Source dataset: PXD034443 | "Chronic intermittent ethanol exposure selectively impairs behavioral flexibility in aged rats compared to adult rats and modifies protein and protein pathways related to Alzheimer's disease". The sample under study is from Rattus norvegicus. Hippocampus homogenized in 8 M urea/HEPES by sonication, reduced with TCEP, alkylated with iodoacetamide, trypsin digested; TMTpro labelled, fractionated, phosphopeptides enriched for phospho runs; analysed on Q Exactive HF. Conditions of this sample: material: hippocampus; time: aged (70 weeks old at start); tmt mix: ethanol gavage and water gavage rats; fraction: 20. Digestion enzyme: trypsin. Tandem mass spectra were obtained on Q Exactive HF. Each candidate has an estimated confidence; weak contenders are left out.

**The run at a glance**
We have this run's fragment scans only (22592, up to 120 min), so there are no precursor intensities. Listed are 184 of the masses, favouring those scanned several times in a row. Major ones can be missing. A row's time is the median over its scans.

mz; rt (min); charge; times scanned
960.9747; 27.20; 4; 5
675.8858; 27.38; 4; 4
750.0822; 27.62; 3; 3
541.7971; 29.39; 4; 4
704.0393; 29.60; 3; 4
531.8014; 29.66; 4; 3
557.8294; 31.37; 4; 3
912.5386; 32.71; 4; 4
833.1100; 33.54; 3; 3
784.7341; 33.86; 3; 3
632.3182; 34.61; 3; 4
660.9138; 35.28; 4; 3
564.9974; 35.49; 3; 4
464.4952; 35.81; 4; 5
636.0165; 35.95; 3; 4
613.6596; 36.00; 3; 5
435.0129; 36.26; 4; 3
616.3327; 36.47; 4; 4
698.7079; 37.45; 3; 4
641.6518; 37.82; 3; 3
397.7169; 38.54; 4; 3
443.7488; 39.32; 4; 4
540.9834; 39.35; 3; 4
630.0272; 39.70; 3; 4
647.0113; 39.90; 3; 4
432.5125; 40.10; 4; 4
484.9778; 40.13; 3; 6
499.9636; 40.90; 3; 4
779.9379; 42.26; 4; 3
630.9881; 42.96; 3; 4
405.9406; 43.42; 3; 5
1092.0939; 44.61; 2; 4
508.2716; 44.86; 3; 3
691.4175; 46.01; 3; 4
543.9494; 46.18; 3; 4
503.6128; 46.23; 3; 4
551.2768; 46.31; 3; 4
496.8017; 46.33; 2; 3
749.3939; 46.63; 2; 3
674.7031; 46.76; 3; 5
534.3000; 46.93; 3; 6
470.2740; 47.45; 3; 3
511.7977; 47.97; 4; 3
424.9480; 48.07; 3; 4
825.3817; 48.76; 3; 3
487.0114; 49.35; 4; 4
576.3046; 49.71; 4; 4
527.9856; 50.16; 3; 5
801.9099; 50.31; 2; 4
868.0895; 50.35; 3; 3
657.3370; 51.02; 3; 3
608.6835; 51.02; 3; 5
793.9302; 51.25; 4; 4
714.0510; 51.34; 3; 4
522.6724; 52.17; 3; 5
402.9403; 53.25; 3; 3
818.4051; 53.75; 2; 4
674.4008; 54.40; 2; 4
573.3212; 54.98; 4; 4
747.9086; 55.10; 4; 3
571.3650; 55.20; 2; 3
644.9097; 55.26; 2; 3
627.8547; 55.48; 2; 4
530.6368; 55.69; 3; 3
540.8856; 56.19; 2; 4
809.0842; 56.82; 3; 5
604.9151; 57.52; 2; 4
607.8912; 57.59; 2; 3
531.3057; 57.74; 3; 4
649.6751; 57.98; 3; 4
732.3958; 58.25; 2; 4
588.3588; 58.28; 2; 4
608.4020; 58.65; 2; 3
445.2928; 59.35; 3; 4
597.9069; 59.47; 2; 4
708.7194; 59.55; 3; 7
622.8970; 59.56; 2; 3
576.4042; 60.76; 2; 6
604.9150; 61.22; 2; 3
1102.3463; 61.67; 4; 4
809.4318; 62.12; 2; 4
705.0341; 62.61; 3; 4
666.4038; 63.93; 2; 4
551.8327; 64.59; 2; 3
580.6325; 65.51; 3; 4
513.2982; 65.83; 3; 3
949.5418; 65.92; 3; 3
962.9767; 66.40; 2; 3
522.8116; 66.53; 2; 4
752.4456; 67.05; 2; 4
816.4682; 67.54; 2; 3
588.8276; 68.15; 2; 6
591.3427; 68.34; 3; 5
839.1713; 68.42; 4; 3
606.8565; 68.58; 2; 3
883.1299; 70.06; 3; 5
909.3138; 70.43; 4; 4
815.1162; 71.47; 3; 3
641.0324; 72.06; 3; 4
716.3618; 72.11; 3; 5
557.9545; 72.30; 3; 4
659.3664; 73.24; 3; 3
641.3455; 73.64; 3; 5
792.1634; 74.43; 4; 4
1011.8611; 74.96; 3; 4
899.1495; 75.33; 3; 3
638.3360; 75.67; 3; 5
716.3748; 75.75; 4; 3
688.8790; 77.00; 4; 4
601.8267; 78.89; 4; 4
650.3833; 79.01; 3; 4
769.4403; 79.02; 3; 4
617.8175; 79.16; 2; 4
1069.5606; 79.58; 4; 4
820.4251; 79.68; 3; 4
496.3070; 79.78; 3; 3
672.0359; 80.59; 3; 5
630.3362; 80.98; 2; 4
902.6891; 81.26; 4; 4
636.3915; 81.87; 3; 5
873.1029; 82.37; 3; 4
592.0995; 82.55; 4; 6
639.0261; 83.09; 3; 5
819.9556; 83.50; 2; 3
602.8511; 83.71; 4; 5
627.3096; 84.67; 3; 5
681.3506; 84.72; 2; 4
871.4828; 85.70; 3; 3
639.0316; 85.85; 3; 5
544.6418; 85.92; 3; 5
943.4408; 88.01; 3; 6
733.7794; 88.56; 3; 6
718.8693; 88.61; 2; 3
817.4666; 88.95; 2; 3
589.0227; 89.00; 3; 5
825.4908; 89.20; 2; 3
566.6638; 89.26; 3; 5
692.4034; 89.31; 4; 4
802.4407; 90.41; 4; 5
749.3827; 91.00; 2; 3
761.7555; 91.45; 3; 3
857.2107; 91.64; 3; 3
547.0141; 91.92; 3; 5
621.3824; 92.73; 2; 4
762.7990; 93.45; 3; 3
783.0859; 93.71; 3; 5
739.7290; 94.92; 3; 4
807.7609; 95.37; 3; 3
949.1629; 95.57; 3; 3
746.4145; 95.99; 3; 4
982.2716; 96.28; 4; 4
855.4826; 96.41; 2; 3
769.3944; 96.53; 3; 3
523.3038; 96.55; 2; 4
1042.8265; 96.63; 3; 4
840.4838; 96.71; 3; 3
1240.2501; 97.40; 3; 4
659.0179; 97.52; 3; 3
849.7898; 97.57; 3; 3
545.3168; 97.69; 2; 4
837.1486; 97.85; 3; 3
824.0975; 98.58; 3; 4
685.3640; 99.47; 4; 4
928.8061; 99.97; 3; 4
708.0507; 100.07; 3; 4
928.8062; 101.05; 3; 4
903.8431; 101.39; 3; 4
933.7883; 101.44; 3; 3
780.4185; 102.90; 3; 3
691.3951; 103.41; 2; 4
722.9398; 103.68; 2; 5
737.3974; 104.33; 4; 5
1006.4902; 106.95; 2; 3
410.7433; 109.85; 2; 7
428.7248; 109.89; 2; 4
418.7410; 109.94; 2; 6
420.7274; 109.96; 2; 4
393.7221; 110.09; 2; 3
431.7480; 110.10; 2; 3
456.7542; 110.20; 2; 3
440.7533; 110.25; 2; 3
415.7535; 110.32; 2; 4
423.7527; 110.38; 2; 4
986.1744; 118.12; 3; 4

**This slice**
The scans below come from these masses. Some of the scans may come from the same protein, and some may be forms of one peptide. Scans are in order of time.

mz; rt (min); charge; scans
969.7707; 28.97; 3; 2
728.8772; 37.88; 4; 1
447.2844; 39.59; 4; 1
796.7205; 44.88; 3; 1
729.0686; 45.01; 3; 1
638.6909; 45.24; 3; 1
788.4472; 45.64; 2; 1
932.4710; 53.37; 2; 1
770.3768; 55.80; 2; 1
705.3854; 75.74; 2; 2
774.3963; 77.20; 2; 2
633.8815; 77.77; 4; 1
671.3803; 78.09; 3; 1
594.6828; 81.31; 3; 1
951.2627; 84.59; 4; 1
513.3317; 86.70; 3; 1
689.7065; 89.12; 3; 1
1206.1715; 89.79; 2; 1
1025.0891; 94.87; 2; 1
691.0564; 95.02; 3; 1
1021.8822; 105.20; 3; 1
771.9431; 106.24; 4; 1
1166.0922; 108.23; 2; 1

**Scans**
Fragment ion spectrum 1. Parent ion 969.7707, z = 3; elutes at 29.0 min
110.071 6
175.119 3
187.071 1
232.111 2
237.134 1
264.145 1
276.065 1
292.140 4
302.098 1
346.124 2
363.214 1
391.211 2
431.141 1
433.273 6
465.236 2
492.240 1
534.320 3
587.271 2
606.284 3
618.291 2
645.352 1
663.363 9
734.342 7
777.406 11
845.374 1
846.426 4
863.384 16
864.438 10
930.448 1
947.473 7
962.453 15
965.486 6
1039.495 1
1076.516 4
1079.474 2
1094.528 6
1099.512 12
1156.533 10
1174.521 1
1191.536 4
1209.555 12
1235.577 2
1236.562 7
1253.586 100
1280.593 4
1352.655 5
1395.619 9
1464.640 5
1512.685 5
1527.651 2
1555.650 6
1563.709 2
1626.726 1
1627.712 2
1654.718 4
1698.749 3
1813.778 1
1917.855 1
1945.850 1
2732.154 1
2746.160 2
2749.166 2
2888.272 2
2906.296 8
Interpreted peaks:
1253.586: y11
863.384: y7
962.453: y8
1099.512: y9
1209.555: b8
777.406: b4
1156.533: y10
864.438: b5
1395.619: b10
663.363: b3
734.342: y6
1236.562: y11-NH3
947.473: b6-H2O
110.071: imm H
1094.528: b7
965.486: b6
1555.650: b11
433.273: b1
1352.655: y12
1512.685: y13
1654.718: b12
292.140: internal PGH
1280.593: b9
1076.516: b7-H2O
846.426: b5-H2O
1191.536: b8-H2O
175.119: y1
606.284: y5
534.320: b2
1698.749: y15
1627.712: y14
391.211: internal VPGH
1235.577: y11-H2O
1527.651: a11
346.124: internal TED
618.291: y11-H2O^2
1945.850: b15
645.352: b3-H2O
187.071: internal DA
1917.855: a15
492.240: y4
237.134: internal HV
431.141: internal EDAD
276.065: internal DC[+57.0215]
302.098: internal DAD
1813.778: y16
845.374: y7-H2O
1626.726: a12
Candidate sequences:
#1 [+304.2071]-QTENSTEDADC[+57.0215]VPGHVEQNTSER (almost certain, 99%)
Source protein: E3 ubiquitin-protein ligase Praja-2 (Pja2, Q63364)

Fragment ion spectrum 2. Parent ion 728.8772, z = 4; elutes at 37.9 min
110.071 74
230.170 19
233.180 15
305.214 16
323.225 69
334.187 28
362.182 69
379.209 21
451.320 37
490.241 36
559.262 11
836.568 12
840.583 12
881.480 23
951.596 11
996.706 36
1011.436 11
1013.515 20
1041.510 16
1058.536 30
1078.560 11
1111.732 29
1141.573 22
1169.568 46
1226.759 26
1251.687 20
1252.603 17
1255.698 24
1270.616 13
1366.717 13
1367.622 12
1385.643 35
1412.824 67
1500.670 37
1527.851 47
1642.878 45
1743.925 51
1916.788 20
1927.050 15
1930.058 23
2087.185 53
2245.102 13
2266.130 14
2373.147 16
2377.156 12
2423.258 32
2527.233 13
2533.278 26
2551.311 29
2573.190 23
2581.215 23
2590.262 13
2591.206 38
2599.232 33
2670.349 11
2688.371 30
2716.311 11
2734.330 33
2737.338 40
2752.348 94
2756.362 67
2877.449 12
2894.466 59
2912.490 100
Interpreted peaks:
2912.490: parent
110.071: imm H
1412.824: y7
1743.925: y10
1527.851: y8
1169.568: b7
1642.878: y9
451.320: y1
1500.670: b10
996.706: y3
1385.643: b9
1058.536: b6
1111.732: y4
1226.759: y5
881.480: b5-NH3
1141.573: a7
379.209: internal LHQ
1916.788: b14
1252.603: b8-H2O
305.214: whole tag
1041.510: b6-NH3
1270.616: b8
1367.622: b9-H2O
Candidate sequences:
#1 [+304.2071]-QLHQSC[+57.0215]Q[-17.0265]TDDGEDDLK[+304.2071]K[+304.2071] (less likely, 35%)
#2 [+304.2071]-QLHQ[-17.0265]SC[+57.0215]QTDDGEDDLK[+304.2071]K[+304.2071] (less likely, 20%)
#3 [+304.2071]-Q[-17.0265]LHQSC[+57.0215]QTDDGEDDLK[+304.2071]K[+304.2071] (less likely, 20%)
Same sequence; the site is what is uncertain.
Source protein: COP9 signalosome complex subunit 2 (Cops2, P61203), if the peptide is right

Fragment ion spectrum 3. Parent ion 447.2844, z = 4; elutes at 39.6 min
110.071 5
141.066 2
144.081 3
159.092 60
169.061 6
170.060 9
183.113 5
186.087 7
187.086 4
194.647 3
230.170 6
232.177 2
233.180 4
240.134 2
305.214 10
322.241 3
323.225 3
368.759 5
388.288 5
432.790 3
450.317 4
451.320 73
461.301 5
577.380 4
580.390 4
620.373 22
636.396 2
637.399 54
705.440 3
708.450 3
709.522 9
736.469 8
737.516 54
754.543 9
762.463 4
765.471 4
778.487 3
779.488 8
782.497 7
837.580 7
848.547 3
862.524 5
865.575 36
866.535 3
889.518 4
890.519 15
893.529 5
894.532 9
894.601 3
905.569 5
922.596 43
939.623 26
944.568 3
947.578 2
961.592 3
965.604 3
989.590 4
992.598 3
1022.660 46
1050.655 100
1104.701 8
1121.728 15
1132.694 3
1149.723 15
Interpreted peaks:
1050.655: b4
451.320: y1
159.092: imm W
737.516: b1
637.399: y2
1022.660: a4
922.596: b3
865.575: b2
620.373: y2-NH3
1149.723: b5
1121.728: a5
305.214: whole tag
709.522: a1
736.469: y3
837.580: a2
186.087: internal QG
905.569: b3-NH3
894.601: a3
1132.694: b5-NH3
848.547: b2-NH3
Candidate sequences:
#1 [+304.2071]-K[+304.2071]QGQVWK[+304.2071] (almost certain, 99%)
Source protein: Nck-associated protein 1 (Nckap1, A0A8I5ZSX9)

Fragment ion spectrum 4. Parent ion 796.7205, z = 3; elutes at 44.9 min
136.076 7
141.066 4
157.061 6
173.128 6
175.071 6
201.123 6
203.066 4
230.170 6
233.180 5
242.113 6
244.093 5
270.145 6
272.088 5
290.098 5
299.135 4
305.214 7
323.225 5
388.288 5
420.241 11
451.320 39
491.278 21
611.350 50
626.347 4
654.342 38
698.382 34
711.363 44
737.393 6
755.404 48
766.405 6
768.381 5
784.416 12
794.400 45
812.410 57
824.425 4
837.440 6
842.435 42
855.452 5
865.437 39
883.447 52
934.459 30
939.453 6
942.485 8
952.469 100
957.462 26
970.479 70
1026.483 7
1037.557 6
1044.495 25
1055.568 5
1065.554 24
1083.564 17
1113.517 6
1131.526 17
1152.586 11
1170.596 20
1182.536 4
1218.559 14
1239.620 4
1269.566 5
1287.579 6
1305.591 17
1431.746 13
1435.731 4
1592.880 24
Interpreted peaks:
952.469: b7-H2O
970.479: b7
812.410: b5
883.447: b6
611.350: y2
755.404: y4
794.400: b5-H2O
711.363: b4
842.435: y5
865.437: b6-H2O
451.320: y1
654.342: b3
698.382: y3
957.462: y6
1044.495: y7
1065.554: b8-H2O
491.278: b2
1170.596: b9
1083.564: b8
1305.591: y10
1131.526: y8
1218.559: y9
784.416: a5
420.241: b1
1152.586: b9-H2O
942.485: a7
136.076: imm Y
1026.483: y7-H2O
305.214: whole tag
201.123: internal SL
175.071: internal SS
157.061: internal SS-H2O
737.393: y4-H2O
1113.517: y8-H2O
939.453: y6-H2O
1287.579: y10-H2O
173.128: internal SL-CO
290.098: internal SSN[+0.9840]
855.452: a6
1055.568: a8
272.088: internal SSN[+0.9840]-H2O
824.425: y5-H2O
1239.620: b10-H2O
626.347: a3
203.066: internal SN[+0.9840]
Candidate sequences:
#1 [+304.2071]-DAYGTASLSSSSN[+0.9840]SGSC[+57.0215]K[+304.2071] (almost certain, 99%)
Source protein: Syntaphilin (Snph, B5DF41)

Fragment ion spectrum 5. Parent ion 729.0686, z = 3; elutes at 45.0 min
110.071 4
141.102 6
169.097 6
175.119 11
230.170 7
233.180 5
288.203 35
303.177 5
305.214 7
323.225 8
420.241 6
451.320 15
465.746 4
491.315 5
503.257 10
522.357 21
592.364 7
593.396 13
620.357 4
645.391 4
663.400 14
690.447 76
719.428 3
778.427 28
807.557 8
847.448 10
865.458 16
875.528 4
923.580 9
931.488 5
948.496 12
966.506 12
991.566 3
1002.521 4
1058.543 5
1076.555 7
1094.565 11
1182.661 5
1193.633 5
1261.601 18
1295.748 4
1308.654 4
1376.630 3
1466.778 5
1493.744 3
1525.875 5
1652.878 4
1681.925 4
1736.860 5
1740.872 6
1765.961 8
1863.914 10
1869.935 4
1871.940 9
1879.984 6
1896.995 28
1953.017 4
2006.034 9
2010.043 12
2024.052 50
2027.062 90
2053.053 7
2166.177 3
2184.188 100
Interpreted peaks:
288.203: y2
175.119: y1
1765.961: y13
592.364: a3
305.214: whole tag
420.241: b1
1879.984: b12-H2O
1466.778: y10
1525.875: b9
1652.878: y12
620.357: b3
719.428: b4
Candidate sequences:
#1 [+304.2071]-DLSVSTGK[+304.2071]EEQDIR (more likely than not, 80%)
Source protein: Adhesion G protein-coupled receptor F5 (Adgrf5, Q9WVT0), if the peptide is right

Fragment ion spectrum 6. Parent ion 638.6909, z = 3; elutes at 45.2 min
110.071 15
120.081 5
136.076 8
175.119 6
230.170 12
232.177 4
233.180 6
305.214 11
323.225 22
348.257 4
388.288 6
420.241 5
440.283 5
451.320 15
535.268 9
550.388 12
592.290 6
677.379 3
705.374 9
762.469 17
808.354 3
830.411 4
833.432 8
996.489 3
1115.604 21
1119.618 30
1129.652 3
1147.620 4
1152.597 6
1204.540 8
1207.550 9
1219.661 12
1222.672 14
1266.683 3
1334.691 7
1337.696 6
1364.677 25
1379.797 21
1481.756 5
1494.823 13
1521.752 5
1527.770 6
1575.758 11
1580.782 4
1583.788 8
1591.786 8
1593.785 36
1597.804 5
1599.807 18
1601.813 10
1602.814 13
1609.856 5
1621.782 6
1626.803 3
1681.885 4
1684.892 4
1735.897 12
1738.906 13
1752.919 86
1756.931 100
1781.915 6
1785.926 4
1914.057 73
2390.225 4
Interpreted peaks:
1914.057: parent
1364.677: b9
1379.797: y9
762.469: y4
451.320: y1
1494.823: y10
550.388: y2
305.214: whole tag
535.268: b2
705.374: b4
833.432: b5
136.076: imm Y
1152.597: b7
592.290: b3
420.241: b1
677.379: a4
996.489: b6
Candidate sequences:
#1 [+304.2071]-DDGLQYRPDVK[+304.2071] (almost certain, 99%)
Source protein: Tomoregulin-1 (Tmeff1, Q9QYV1)

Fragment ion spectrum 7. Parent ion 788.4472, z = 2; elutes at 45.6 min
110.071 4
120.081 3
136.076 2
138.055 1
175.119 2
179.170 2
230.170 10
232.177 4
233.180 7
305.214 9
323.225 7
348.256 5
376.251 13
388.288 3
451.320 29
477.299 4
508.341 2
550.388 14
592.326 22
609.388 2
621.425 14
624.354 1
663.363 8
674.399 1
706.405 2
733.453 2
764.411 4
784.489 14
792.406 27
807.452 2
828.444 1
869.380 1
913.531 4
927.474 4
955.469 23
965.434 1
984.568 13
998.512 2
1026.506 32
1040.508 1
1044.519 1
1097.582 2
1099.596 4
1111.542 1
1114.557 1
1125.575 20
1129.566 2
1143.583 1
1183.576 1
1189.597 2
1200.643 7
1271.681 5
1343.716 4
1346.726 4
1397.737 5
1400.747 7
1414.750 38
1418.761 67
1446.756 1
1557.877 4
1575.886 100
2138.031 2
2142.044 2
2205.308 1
Interpreted peaks:
1575.886: parent
1026.506: b7
451.320: y1
792.406: b5
955.469: b6
592.326: b3
1125.575: b8
784.489: y4
550.388: y2
621.425: y3
984.568: y6
376.251: b1
305.214: whole tag
663.363: b4
1200.643: y8
348.256: a1
927.474: a6
913.531: y5
1099.596: y7
477.299: b2
764.411: a5
136.076: imm Y
998.512: a7
1097.582: a8
Candidate sequences:
#1 [+304.2071]-ATDAEYAVK[+304.2071] (almost certain, 99%)
Source protein: Ribosomal protein S6 kinase (Rps6ka2, A0A8I6AWJ2)

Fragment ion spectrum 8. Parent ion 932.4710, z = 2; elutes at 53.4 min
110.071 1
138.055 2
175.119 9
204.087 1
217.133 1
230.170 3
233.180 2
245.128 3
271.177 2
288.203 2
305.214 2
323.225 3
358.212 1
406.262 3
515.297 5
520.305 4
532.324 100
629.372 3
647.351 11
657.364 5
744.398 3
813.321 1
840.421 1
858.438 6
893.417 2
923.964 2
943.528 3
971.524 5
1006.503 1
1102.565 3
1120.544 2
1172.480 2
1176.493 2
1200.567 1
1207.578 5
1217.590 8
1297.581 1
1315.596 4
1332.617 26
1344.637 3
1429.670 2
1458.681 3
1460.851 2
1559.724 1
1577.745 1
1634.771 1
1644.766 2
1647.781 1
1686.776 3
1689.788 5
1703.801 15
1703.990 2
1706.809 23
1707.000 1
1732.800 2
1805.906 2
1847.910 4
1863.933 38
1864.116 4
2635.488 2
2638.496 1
Interpreted peaks:
532.324: y4
1863.933: parent
1332.617: b9
647.351: y5
175.119: y1
1217.590: b8
858.438: b5
515.297: y4-NH3
657.364: b3
971.524: b6
1207.578: y10
1315.596: b9-NH3
520.305: b2
1344.637: y11
406.262: b1
1458.681: y12
245.128: internal PF
744.398: b4
943.528: a6
629.372: a3
1102.565: b7
305.214: whole tag
893.417: y7
288.203: y2
271.177: y2-NH3
1120.544: y9
923.964: parent-NH3^2
1429.670: b10
217.133: internal PF-CO
110.071: imm H
1006.503: y8
1200.567: b8-NH3
840.421: b5-H2O
1559.724: b11-NH3
358.212: internal PFI
Candidate sequences:
#1 [+304.2071]-TNHSNIMDDPFIR (almost certain, 99%)
Source protein: COP9 signalosome complex subunit 2 (Cops2, P61203)

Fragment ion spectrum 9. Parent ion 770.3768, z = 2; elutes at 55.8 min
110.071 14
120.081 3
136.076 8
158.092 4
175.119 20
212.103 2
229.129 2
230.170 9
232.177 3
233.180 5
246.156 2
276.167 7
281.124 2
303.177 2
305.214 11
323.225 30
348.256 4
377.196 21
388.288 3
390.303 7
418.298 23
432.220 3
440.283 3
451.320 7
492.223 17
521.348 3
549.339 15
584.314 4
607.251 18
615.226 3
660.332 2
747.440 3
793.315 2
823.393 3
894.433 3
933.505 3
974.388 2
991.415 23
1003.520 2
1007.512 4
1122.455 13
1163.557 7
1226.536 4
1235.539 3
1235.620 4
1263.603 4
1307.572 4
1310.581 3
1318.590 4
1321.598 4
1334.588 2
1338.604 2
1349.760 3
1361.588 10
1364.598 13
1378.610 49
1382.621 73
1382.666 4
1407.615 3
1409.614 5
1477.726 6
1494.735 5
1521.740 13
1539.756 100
Interpreted peaks:
1539.756: parent
991.415: y9
418.298: b1
377.196: y3
175.119: y1
607.251: y5
492.223: y4
549.339: b2
1122.455: y10
305.214: whole tag
1163.557: b8
390.303: a1
158.092: y1-NH3
933.505: b6
521.348: a2
615.226: internal PTADDD
747.440: b4
229.129: y2-NH3
974.388: y9-NH3
246.156: y2
793.315: y7
Candidate sequences:
#1 [+304.2071]-LMPTADDDMAR (almost certain, 99%)
Source protein: ubiquitinyl hydrolase 1 (Usp24, A0A8I6A2B7)

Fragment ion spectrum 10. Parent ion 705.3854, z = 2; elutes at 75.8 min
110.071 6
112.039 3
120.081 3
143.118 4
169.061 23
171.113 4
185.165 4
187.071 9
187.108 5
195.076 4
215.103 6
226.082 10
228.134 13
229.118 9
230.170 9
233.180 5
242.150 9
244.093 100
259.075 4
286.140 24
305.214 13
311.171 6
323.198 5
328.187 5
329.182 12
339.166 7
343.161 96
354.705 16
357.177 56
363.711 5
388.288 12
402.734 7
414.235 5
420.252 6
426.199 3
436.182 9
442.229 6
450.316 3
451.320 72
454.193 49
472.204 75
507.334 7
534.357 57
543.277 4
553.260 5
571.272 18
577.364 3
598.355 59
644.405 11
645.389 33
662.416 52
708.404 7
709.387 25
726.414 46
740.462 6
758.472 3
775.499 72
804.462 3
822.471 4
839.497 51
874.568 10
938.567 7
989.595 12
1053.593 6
Interpreted peaks:
244.093: b3
343.161: internal GGLD
472.204: b5
451.320: y1
775.499: y4-CH4SO
598.355: y2
534.357: y2-CH4SO
357.177: b4
662.416: y3-CH4SO
839.497: y4
454.193: b5-H2O
726.414: y3
709.387: y3-NH3
286.140: internal GLD
169.061: b2-H2O
571.272: b6
305.214: whole tag
228.134: internal GGL
989.595: y6-CH4SO
329.182: a4
226.082: b3-H2O
874.568: y5-CH4SO
242.150: internal LQ
187.071: b2
229.118: internal LD
708.404: y3-H2O
339.166: b4-H2O
938.567: y5
1053.593: y6
215.103: internal DV
553.260: b6-H2O
187.108: internal DV-CO
328.187: internal LDV
171.113: internal GL
822.471: y4-NH3
143.118: internal GL-CO
543.277: a6
Candidate sequences:
#1 [+42.0106]-SGGLDVLQM[+15.9949]K[+304.2071] (almost certain, 99%)
Source protein: Small ribosomal subunit protein uS2 (Rpsa, P38983)

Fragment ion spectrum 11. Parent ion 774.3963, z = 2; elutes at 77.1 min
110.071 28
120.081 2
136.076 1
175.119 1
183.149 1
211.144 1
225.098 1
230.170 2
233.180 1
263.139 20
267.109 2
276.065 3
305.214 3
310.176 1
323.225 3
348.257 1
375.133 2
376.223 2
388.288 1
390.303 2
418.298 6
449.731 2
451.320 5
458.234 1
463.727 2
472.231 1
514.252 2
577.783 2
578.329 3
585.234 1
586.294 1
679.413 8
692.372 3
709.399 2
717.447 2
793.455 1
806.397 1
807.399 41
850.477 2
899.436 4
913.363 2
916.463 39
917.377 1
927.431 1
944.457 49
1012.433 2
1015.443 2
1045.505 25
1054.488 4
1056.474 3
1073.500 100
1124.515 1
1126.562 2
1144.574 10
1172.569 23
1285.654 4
Interpreted peaks:
1073.500: b6
944.457: b5
807.399: b4
916.463: a5
110.071: imm H
1045.505: a6
1172.569: b7
263.139: y2
1144.574: a7
418.298: b1
1285.654: b8
692.372: b3
305.214: whole tag
1056.474: b6-NH3
578.329: b2
120.081: imm F
267.109: internal HE
463.727: b5-H2O^2
376.223: y3
577.783: b7-H2O^2
390.303: a1
183.149: internal LP-CO
927.431: b5-NH3
211.144: internal LP
Candidate sequences:
#1 [+304.2071]-LC[+57.0215]NDHEVLPF (almost certain, 99%)
Source protein: Heterogeneous nuclear ribonucleoprotein L-like (Hnrnpll, A0ABK0M262)

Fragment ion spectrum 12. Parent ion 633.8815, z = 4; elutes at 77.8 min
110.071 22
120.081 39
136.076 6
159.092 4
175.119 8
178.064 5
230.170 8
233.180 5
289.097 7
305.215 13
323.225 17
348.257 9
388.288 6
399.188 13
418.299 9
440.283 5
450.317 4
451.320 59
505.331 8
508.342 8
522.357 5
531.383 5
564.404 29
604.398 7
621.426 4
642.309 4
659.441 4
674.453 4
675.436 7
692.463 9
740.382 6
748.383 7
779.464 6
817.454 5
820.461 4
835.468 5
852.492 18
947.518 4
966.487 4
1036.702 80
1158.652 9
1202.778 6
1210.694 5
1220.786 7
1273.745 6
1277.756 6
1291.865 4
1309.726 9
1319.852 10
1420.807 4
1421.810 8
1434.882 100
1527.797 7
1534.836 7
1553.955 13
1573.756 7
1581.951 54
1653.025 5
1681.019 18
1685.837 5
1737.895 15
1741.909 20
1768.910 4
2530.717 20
Interpreted peaks:
1434.882: b8
1036.702: b4
451.320: y1
1581.951: b9
120.081: imm F
564.404: y2
852.492: y4
1681.019: b10
1553.955: a9
305.215: whole tag
399.188: internal PSVD
1319.852: b7
692.463: y3
505.331: b2
675.436: y3-NH3
289.097: internal C[+57.0215]Q
1220.786: b6
604.398: b3
1202.778: b6-H2O
1653.025: a10
835.468: y4-NH3
674.453: y3-H2O
1291.865: a7
Candidate sequences:
#1 [+304.2071]-SLVK[+304.2071]PSVDFVC[+57.0215]QLK[+304.2071] (almost certain, 98%)
Source protein: Glutathione S-transferase LANCL1 (Lancl1, Q9QX69)

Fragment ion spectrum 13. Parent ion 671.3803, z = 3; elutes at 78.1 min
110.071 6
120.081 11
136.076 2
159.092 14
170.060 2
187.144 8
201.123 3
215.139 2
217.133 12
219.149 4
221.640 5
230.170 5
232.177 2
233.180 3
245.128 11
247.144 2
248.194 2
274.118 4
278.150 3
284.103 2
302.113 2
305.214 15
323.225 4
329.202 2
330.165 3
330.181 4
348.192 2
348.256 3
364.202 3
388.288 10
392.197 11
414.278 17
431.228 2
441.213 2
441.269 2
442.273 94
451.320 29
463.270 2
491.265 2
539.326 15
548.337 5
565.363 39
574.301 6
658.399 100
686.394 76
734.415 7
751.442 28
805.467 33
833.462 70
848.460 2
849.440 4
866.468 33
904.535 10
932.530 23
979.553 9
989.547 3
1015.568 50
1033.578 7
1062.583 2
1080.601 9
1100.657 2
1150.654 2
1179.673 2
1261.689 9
Interpreted peaks:
658.399: a3
442.273: b1
686.394: b3
833.462: b4
1015.568: b6-H2O
565.363: y2
805.467: a4
866.468: y4
451.320: y1
751.442: y3
932.530: b5
414.278: a1
539.326: b2
305.214: whole tag
159.092: imm W
217.133: internal PF-CO
245.128: internal PF
120.081: imm F
392.197: internal PFF
904.535: a5
1261.689: b8
979.553: y5
1080.601: y6
187.144: internal TI-CO
1033.578: b6
734.415: y3-NH3
110.071: imm H
548.337: y2-NH3
221.640: b1^2
330.181: internal FVT-H2O
849.440: y4-NH3
274.118: internal DW-CO
219.149: internal FV-CO
330.165: internal TID
201.123: internal VT
215.139: internal TI
491.265: internal PFFV
302.113: internal DW
1179.673: y7
1062.583: y6-H2O
848.460: y4-H2O
348.192: internal FVT
247.144: internal FV
Candidate sequences:
#1 [+304.2071]-HPFFVTIDWNK[+304.2071] (almost certain, 99%)
Source protein: Ribosomal protein S6 kinase (Rps6ka2, A0A8I6AWJ2)

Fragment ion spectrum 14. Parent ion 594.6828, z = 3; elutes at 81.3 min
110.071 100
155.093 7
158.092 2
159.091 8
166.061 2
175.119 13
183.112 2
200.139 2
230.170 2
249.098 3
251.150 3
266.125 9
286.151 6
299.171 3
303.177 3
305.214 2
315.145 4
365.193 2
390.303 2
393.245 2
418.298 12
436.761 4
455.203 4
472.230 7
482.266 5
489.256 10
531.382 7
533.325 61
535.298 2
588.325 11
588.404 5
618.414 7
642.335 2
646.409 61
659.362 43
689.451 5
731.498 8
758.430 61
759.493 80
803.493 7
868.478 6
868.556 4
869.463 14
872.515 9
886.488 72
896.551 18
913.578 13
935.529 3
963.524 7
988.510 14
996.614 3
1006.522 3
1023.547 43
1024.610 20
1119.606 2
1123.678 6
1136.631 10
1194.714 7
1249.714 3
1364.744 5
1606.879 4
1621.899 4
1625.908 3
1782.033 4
Interpreted peaks:
110.071: imm H
759.493: b4
886.488: y7
646.409: b3
758.430: y6
533.325: b2
659.362: y5
1023.547: y8
1024.610: b6
896.551: b5
869.463: y7-NH3
175.119: y1
418.298: b1
588.325: y4
1136.631: y9
489.256: y3
266.125: internal HQ
159.091: imm W
731.498: a4
472.230: y3-NH3
618.414: a3
1194.714: b8
286.151: y2-NH3
1123.678: b7
1364.744: y11
868.556: a5
315.145: internal WQ
1782.033: parent
996.614: a6
303.177: y2
251.150: internal LH
1249.714: y10
1006.522: y8-NH3
299.171: internal QVA
305.214: whole tag
365.193: internal HQV
1119.606: y9-NH3
390.303: a1
158.092: y1-NH3
642.335: y5-NH3
Candidate sequences:
#1 [+304.2071]-LDILHQVAVWQR (almost certain, 99%)
Source protein: Large ribosomal subunit protein uL4m (Mrpl4, A6JNM9)

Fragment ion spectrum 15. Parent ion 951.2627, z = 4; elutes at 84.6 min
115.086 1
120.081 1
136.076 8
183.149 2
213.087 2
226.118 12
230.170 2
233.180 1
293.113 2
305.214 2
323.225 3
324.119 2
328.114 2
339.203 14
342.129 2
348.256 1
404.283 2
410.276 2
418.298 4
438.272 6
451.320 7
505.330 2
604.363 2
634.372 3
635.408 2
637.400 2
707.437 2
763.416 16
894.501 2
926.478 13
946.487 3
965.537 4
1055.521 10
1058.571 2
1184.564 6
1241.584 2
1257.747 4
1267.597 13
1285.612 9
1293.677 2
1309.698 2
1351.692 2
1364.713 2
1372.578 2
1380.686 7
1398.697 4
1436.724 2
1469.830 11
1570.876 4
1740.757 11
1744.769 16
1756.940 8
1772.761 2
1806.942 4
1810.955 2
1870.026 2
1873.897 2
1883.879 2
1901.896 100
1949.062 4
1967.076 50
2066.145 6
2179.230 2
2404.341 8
Interpreted peaks:
1967.076: y12
763.416: b4
339.203: internal IPQ
926.478: b5
1267.597: b8-H2O
226.118: internal PQ
1469.830: y7
1055.521: b6
1285.612: b8
2404.341: y16
1756.940: y10
136.076: imm Y
1380.686: b9-H2O
451.320: y1
2066.145: y13
438.272: internal PQLV
1184.564: b7
1949.062: y12-H2O
1570.876: y8
1398.697: b9
1257.747: y5
634.372: b3
404.283: b1
305.214: whole tag
1870.026: y11
293.113: internal EY
505.330: b2
2179.230: y14
213.087: internal PD
Candidate sequences:
#1 [+304.2071]-VTEEYEETIPQLVPIGETPDK[+304.2071]ENMK[+304.2071] (almost certain, 99%)
Source protein: Ribosomal L1 domain-containing protein 1 (Rsl1d1, Q7TQ86)

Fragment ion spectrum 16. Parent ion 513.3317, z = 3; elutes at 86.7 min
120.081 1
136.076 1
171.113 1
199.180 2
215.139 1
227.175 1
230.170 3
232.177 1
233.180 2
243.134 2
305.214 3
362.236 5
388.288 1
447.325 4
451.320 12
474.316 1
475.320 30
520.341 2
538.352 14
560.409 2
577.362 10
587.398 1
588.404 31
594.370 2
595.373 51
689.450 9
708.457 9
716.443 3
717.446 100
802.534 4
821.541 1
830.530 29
Interpreted peaks:
717.446: b4
595.373: y3
588.404: b3
475.320: b2
830.530: b5
538.352: y2
451.320: y1
577.362: y3-H2O
708.457: y4
689.450: a4
362.236: b1
447.325: a2
802.534: a5
305.214: whole tag
243.134: internal IE
199.180: internal II-CO
520.341: y2-H2O
560.409: a3
171.113: internal LG
215.139: internal IE-CO
821.541: y5
227.175: internal II
Candidate sequences:
#1 [+304.2071]-GIIELLGSK[+304.2071] (almost certain, 99%)
Source protein: ubiquitinyl hydrolase 1 (Usp24, A0A8I6A2B7)

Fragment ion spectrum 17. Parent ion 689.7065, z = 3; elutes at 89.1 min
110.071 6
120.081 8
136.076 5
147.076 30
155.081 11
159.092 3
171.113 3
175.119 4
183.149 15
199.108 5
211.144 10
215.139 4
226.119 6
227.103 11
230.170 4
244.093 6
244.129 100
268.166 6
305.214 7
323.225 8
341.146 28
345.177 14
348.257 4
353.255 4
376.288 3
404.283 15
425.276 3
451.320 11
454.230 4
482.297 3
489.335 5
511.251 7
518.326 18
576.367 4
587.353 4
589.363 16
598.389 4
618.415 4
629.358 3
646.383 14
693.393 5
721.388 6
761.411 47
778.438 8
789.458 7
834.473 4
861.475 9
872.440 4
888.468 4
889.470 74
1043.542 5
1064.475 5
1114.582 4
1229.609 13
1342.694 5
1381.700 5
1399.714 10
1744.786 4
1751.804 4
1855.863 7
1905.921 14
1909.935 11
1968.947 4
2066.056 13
Interpreted peaks:
244.129: y2
889.470: b6
761.411: b5
147.076: y1
341.146: internal DQP
518.326: b2
589.363: b3
183.149: internal PL-CO
404.283: b1
646.383: b4
345.177: y3
1229.609: b10
155.081: internal PG
227.103: y2-NH3
211.144: internal PL
1399.714: b12
861.475: a6
305.214: whole tag
511.251: internal PGADLG
268.166: internal LGP
226.119: y2-H2O
244.093: internal DQ
1381.700: b12-H2O
199.108: internal TP
1043.542: b8
1342.694: b11
454.230: internal PGADL
215.139: internal IT
872.440: b6-NH3
1114.582: b9
171.113: internal LG
376.288: a1
629.358: b4-NH3
425.276: internal PLIT
Candidate sequences:
#1 [+304.2071]-VNAGDQPGADLGPLITPQ (almost certain, 99%)
Source protein: Methylmalonate-semialdehyde/malonate-semialdehyde dehydrogenase [acylating], mitochondrial (Aldh6a1, Q02253)

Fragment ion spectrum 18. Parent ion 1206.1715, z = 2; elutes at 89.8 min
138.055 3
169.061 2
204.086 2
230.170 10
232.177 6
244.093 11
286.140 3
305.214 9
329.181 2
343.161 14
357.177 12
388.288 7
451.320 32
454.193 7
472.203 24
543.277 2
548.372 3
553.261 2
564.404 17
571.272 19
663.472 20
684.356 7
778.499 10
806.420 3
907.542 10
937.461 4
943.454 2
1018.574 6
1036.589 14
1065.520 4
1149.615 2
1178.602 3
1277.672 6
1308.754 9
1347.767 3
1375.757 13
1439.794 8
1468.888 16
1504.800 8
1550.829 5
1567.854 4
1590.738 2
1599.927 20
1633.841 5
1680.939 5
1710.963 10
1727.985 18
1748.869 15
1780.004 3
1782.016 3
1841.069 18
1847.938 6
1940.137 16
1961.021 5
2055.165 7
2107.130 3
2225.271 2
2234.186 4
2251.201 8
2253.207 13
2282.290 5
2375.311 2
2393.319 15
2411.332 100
Compared with scan 10, the neutral mass is about 1001.57 Da heavier. Shared peaks include scan 10's b3, b4, b5, b6 and y1. Shifted by that mass: that scan's y2 to 1599.927 (y8 here), y3 to 1727.985 (y9 here), y4 to 1841.069 (y10 here), y5 to 1940.137 (y11 here), y6 to 2055.165 (y12 here).
Interpreted peaks:
2411.332: parent
451.320: y1
472.203: b5
1599.927: y8
663.472: y3
571.272: b6
1727.985: y9
1841.069: y10
564.404: y2
1468.888: y7
1940.137: y11
1748.869: b13
1036.589: y6
343.161: internal GGLD
1375.757: b10
357.177: b4
244.093: b3
778.499: y4
1710.963: y9-NH3
907.542: y5
305.214: whole tag
1504.800: b11
2055.165: y12
454.193: b5-H2O
684.356: b7
1847.938: b14
1018.574: y6-H2O
2282.290: y15
1633.841: b12
1961.021: b15
806.420: internal K[+304.2071]EED
286.140: internal GLD
1347.767: a10
943.454: b9
2225.271: y14
553.261: b6-H2O
169.061: b2-H2O
329.181: a4
543.277: a6
Candidate sequences:
#1 [+42.0106]-SGGLDVLQMK[+304.2071]EEDVLK[+304.2071] (almost certain, 99%)
Source protein: Small ribosomal subunit protein uS2 (Rpsa, P38983)

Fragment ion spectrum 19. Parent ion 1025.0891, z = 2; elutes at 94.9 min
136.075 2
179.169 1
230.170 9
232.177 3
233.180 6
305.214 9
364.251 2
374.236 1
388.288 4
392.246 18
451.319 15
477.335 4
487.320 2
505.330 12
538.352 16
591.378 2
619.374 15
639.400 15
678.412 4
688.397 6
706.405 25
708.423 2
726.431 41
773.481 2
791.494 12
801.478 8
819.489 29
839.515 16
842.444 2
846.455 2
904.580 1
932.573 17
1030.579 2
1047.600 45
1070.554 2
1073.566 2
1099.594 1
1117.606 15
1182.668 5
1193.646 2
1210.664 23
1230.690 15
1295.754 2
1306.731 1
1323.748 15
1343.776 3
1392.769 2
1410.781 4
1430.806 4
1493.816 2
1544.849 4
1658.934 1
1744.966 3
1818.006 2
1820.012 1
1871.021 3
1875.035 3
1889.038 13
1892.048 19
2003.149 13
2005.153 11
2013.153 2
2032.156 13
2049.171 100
Interpreted peaks:
2049.171: parent
1047.600: b7
726.431: y4
819.489: b5
706.405: b4
1210.664: b8
392.246: b1
932.573: b6
538.352: y2
839.515: y5
619.374: b3
1323.748: b9
1117.606: y7
1230.690: y8
451.319: y1
639.400: y3
505.330: b2
791.494: a5
305.214: whole tag
801.478: b5-H2O
688.397: b4-H2O
1182.668: a8
678.412: a4
477.335: a2
1544.849: y11
1410.781: b10
1430.806: y10
1343.776: y9
1030.579: b7-NH3
1392.769: b10-H2O
1493.816: b11-H2O
136.075: imm Y
364.251: a1
487.320: b2-H2O
708.423: y4-H2O
591.378: a3
1295.754: a9
1193.646: b8-NH3
1306.731: b9-NH3
1099.594: y7-H2O
904.580: a6
Candidate sequences:
#1 [+304.2071]-SINSILDYISTSK[+304.2071] (almost certain, 99%)
Source protein: COP9 signalosome complex subunit 2 (Cops2, P61203)

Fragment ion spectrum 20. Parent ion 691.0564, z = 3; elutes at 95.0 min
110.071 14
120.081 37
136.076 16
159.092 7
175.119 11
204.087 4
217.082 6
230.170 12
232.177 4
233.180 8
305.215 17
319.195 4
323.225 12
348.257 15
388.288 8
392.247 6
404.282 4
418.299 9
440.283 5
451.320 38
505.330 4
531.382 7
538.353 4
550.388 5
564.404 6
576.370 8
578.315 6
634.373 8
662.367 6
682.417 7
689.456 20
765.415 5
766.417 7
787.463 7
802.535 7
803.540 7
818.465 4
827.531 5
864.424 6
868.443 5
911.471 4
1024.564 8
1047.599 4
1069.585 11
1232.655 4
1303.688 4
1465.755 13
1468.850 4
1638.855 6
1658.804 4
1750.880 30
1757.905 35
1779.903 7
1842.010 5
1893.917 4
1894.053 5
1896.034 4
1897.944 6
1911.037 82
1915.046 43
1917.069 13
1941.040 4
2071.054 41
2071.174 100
Interpreted peaks:
451.320: y1
305.215: whole tag
136.076: imm Y
1069.585: b7
392.247: b1
1232.655: b8
538.353: y2
505.330: b2
Candidate sequences:
#1 [+304.2071]-SINSILDYISTSK[+304.2071], carrying a sodium ion in place of a proton (+21.982 Da) at an undetermined site (about even, 40%)
Source protein: COP9 signalosome complex subunit 2 (Cops2, P61203), if the peptide is right

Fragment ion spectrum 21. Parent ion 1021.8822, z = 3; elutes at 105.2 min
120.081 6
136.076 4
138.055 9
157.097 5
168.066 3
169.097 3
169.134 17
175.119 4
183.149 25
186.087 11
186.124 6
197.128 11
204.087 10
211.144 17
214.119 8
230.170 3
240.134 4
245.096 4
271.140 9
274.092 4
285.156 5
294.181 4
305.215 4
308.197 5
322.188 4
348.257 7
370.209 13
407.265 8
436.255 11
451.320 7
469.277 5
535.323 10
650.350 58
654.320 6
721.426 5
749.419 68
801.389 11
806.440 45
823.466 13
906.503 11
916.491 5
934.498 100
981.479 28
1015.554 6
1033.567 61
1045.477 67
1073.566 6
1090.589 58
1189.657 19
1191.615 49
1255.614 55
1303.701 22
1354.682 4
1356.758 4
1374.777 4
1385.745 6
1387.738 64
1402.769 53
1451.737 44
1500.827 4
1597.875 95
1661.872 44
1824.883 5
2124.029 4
Interpreted peaks:
934.498: b6
1597.875: y15-CH4SO
749.419: b4
1045.477: y9
1387.738: y13-CH4SO
1033.567: b7
650.350: b3
1090.589: b8
1255.614: y11
1402.769: b11
1191.615: y11-CH4SO
806.440: b5
1661.872: y15
1451.737: y13
981.479: y9-CH4SO
183.149: internal PI-CO
1303.701: b10
1189.657: b9
211.144: internal PI
169.134: internal VP-CO
370.209: internal VGVN
197.128: internal VP
436.255: b1
186.087: internal GQ
906.503: a6
801.389: y7
535.323: b2
271.140: internal GVN
214.119: internal VN
407.265: internal VPIP
1385.745: b11-NH3
1015.554: b7-H2O
186.124: internal VN-CO
120.081: imm F
654.320: y6
1073.566: b8-NH3
308.197: internal PIP
157.097: internal VG
285.156: internal VGQ
916.491: b6-H2O
721.426: a4
1354.682: y12
175.119: y1
1500.827: y14-CH4SO
294.181: internal PVP
305.215: whole tag
1374.777: a11
245.096: internal PM[+15.9949]
Candidate sequences:
#1 [+304.2071]-MVDVGQVGVNVPIPVPLPM[+15.9949]FSFTGSR (highly likely, 90%)
#2 [+304.2071]-MVDVGQVGVNVPIPVPLP[+15.9949]MFSFTGSR (less likely, 5%)
Same sequence; the site is what is uncertain.
Source protein: Methylmalonate-semialdehyde/malonate-semialdehyde dehydrogenase [acylating], mitochondrial (Aldh6a1, Q02253)

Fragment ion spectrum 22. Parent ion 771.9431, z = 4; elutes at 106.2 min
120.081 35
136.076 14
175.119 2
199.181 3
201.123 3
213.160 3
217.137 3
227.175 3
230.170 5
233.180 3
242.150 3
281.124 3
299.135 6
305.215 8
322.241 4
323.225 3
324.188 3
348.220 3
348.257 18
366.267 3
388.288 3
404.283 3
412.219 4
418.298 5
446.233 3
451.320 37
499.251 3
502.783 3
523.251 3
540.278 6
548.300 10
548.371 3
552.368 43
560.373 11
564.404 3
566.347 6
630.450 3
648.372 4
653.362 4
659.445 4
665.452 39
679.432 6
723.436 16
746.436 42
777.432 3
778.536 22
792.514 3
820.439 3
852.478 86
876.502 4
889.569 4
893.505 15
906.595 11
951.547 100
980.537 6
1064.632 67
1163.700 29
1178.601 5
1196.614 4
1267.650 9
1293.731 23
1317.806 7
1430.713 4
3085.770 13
Interpreted peaks:
951.547: b6
852.478: b5
1064.632: b7
552.368: y2
746.436: y11^2
665.452: y3
451.320: y1
1163.700: b8
778.536: y4
723.436: b4
136.076: imm Y
560.373: b3
906.595: y5
305.215: whole tag
1317.806: y9
540.278: internal PSNLQ
299.135: internal PSN
418.298: b1
412.219: internal PSNL
889.569: y5-NH3
653.362: internal PSNLQI
242.150: internal LQ
199.181: internal II-CO
213.160: internal VL
227.175: internal II
281.124: internal PSN-H2O
Candidate sequences:
#1 [+304.2071]-LAAYEVLVMLADSSPSNLQIITK[+304.2071] (almost certain, 99%)
Source protein: ubiquitinyl hydrolase 1 (Usp24, A0A8I6A2B7)

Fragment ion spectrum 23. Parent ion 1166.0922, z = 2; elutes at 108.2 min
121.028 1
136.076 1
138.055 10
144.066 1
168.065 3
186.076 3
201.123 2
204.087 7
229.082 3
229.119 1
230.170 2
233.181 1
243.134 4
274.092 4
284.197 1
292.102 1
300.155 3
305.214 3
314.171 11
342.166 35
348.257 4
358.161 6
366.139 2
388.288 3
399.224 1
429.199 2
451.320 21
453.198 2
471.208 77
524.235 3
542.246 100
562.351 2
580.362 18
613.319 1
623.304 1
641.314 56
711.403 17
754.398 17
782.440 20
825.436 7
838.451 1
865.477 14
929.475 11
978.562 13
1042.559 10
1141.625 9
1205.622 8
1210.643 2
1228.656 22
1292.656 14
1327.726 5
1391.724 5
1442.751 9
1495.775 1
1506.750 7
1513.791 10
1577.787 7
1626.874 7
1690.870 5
Interpreted peaks:
542.246: b5
471.208: b4
641.314: b6
342.166: b3
1228.656: y8-CH4SO
451.320: y1
782.440: y4
580.362: y2
711.403: y3
754.398: b7
1292.656: y8
865.477: y5-CH4SO
978.562: y6-CH4SO
929.475: y5
314.171: a3
1513.791: y11-CH4SO
1042.559: y6
1141.625: y7-CH4SO
1442.751: y10-CH4SO
1205.622: y7
1577.787: y11
1626.874: y12-CH4SO
1506.750: y10
825.436: b8
358.161: internal DLE
1327.726: y9-CH4SO
1690.870: y12
1391.724: y9
243.134: internal LE
229.082: b2
305.214: whole tag
300.155: internal EAV
524.235: b5-H2O
562.351: y2-H2O
453.198: b4-H2O
429.199: internal DLEA
201.123: internal DL-CO
399.224: internal VLAD
623.304: b6-H2O
136.076: imm Y
229.119: internal DL
284.197: internal AVL
613.319: a6
Candidate sequences:
#1 [+42.0106]-ADLEAVLADVSYLM[+15.9949]AMEK[+304.2071] (almost certain, 99%)
Source protein: Beta-adrenergic receptor kinase 1 (Grk2, P26817) (or a close relative)

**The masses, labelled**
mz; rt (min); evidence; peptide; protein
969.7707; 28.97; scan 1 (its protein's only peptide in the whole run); [+304.2071]-QTENSTEDADC[+57.0215]VPGHVEQNTSER; Pja2 (rests on one peptide)
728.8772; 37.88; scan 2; [+304.2071]-QLHQSC[+57.0215]Q[-17.0265]TDDGEDDLK[+304.2071]K[+304.2071] (only a guess); Cops2, if the peptide is right
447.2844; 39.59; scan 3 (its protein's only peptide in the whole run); [+304.2071]-K[+304.2071]QGQVWK[+304.2071]; Nckap1 (rests on one peptide)
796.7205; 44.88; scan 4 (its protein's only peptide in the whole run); [+304.2071]-DAYGTASLSSSSN[+0.9840]SGSC[+57.0215]K[+304.2071]; Snph (rests on one peptide)
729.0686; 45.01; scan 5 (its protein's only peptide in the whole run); [+304.2071]-DLSVSTGK[+304.2071]EEQDIR (uncertain); Adgrf5, if the peptide is right (rests on one peptide)
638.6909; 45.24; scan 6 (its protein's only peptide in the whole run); [+304.2071]-DDGLQYRPDVK[+304.2071]; Tmeff1 (rests on one peptide)
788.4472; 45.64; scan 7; [+304.2071]-ATDAEYAVK[+304.2071]; Rps6ka2
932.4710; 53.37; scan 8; [+304.2071]-TNHSNIMDDPFIR; Cops2
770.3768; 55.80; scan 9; [+304.2071]-LMPTADDDMAR; Usp24
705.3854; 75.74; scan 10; [+42.0106]-SGGLDVLQM[+15.9949]K[+304.2071]; Rpsa
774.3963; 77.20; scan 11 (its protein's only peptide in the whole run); [+304.2071]-LC[+57.0215]NDHEVLPF; Hnrnpll (rests on one peptide)
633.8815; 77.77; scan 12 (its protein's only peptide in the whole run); [+304.2071]-SLVK[+304.2071]PSVDFVC[+57.0215]QLK[+304.2071]; Lancl1 (rests on one peptide)
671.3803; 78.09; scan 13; [+304.2071]-HPFFVTIDWNK[+304.2071]; Rps6ka2
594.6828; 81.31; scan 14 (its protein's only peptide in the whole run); [+304.2071]-LDILHQVAVWQR; Mrpl4 (rests on one peptide)
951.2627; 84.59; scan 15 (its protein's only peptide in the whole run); [+304.2071]-VTEEYEETIPQLVPIGETPDK[+304.2071]ENMK[+304.2071]; Rsl1d1 (rests on one peptide)
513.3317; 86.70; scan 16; [+304.2071]-GIIELLGSK[+304.2071]; Usp24
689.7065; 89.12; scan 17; [+304.2071]-VNAGDQPGADLGPLITPQ; Aldh6a1
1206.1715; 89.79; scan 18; [+42.0106]-SGGLDVLQMK[+304.2071]EEDVLK[+304.2071]; Rpsa
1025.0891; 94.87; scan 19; [+304.2071]-SINSILDYISTSK[+304.2071]; Cops2
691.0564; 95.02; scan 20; [+304.2071]-SINSILDYISTSK[+304.2071] plus a sodium ion in place of a proton (+21.982 Da), site not determined (only a guess); Cops2, if the peptide is right
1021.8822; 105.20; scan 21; [+304.2071]-MVDVGQVGVNVPIPVPLPM[+15.9949]FSFTGSR (site uncertain); Aldh6a1
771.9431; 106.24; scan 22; [+304.2071]-LAAYEVLVMLADSSPSNLQIITK[+304.2071]; Usp24
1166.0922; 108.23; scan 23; [+42.0106]-ADLEAVLADVSYLM[+15.9949]AMEK[+304.2071]; Grk2 (or a close relative)

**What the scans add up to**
- Scans 7 and 13: 2 peptides of Ribosomal protein S6 kinase (Rps6ka2, A0A8I6AWJ2). These scans cover residues 344-354 and 465-473 of its 762 residues.
- Scans 8 and 19: 2 peptides of COP9 signalosome complex subunit 2 (Cops2, P61203). These scans cover residues 111-123 and 332-344 of its 443 residues. Scans 2 and 20 may belong here too.
- Scans 9, 16 and 22: 3 peptides of ubiquitinyl hydrolase 1 (Usp24, A0A8I6A2B7). These scans cover residues 458-466, 1202-1212 and 1652-1674 of its 2637 residues.
- Scans 10 and 18: 2 peptides of Small ribosomal subunit protein uS2 (Rpsa, P38983). These scans cover residues 2-17 of its 295 residues.
- Scans 17 and 21: 2 peptides of Methylmalonate-semialdehyde/malonate-semialdehyde dehydrogenase [acylating], mitochondrial (Aldh6a1, Q02253). These scans cover residues 345-362 and 463-488 of its 535 residues.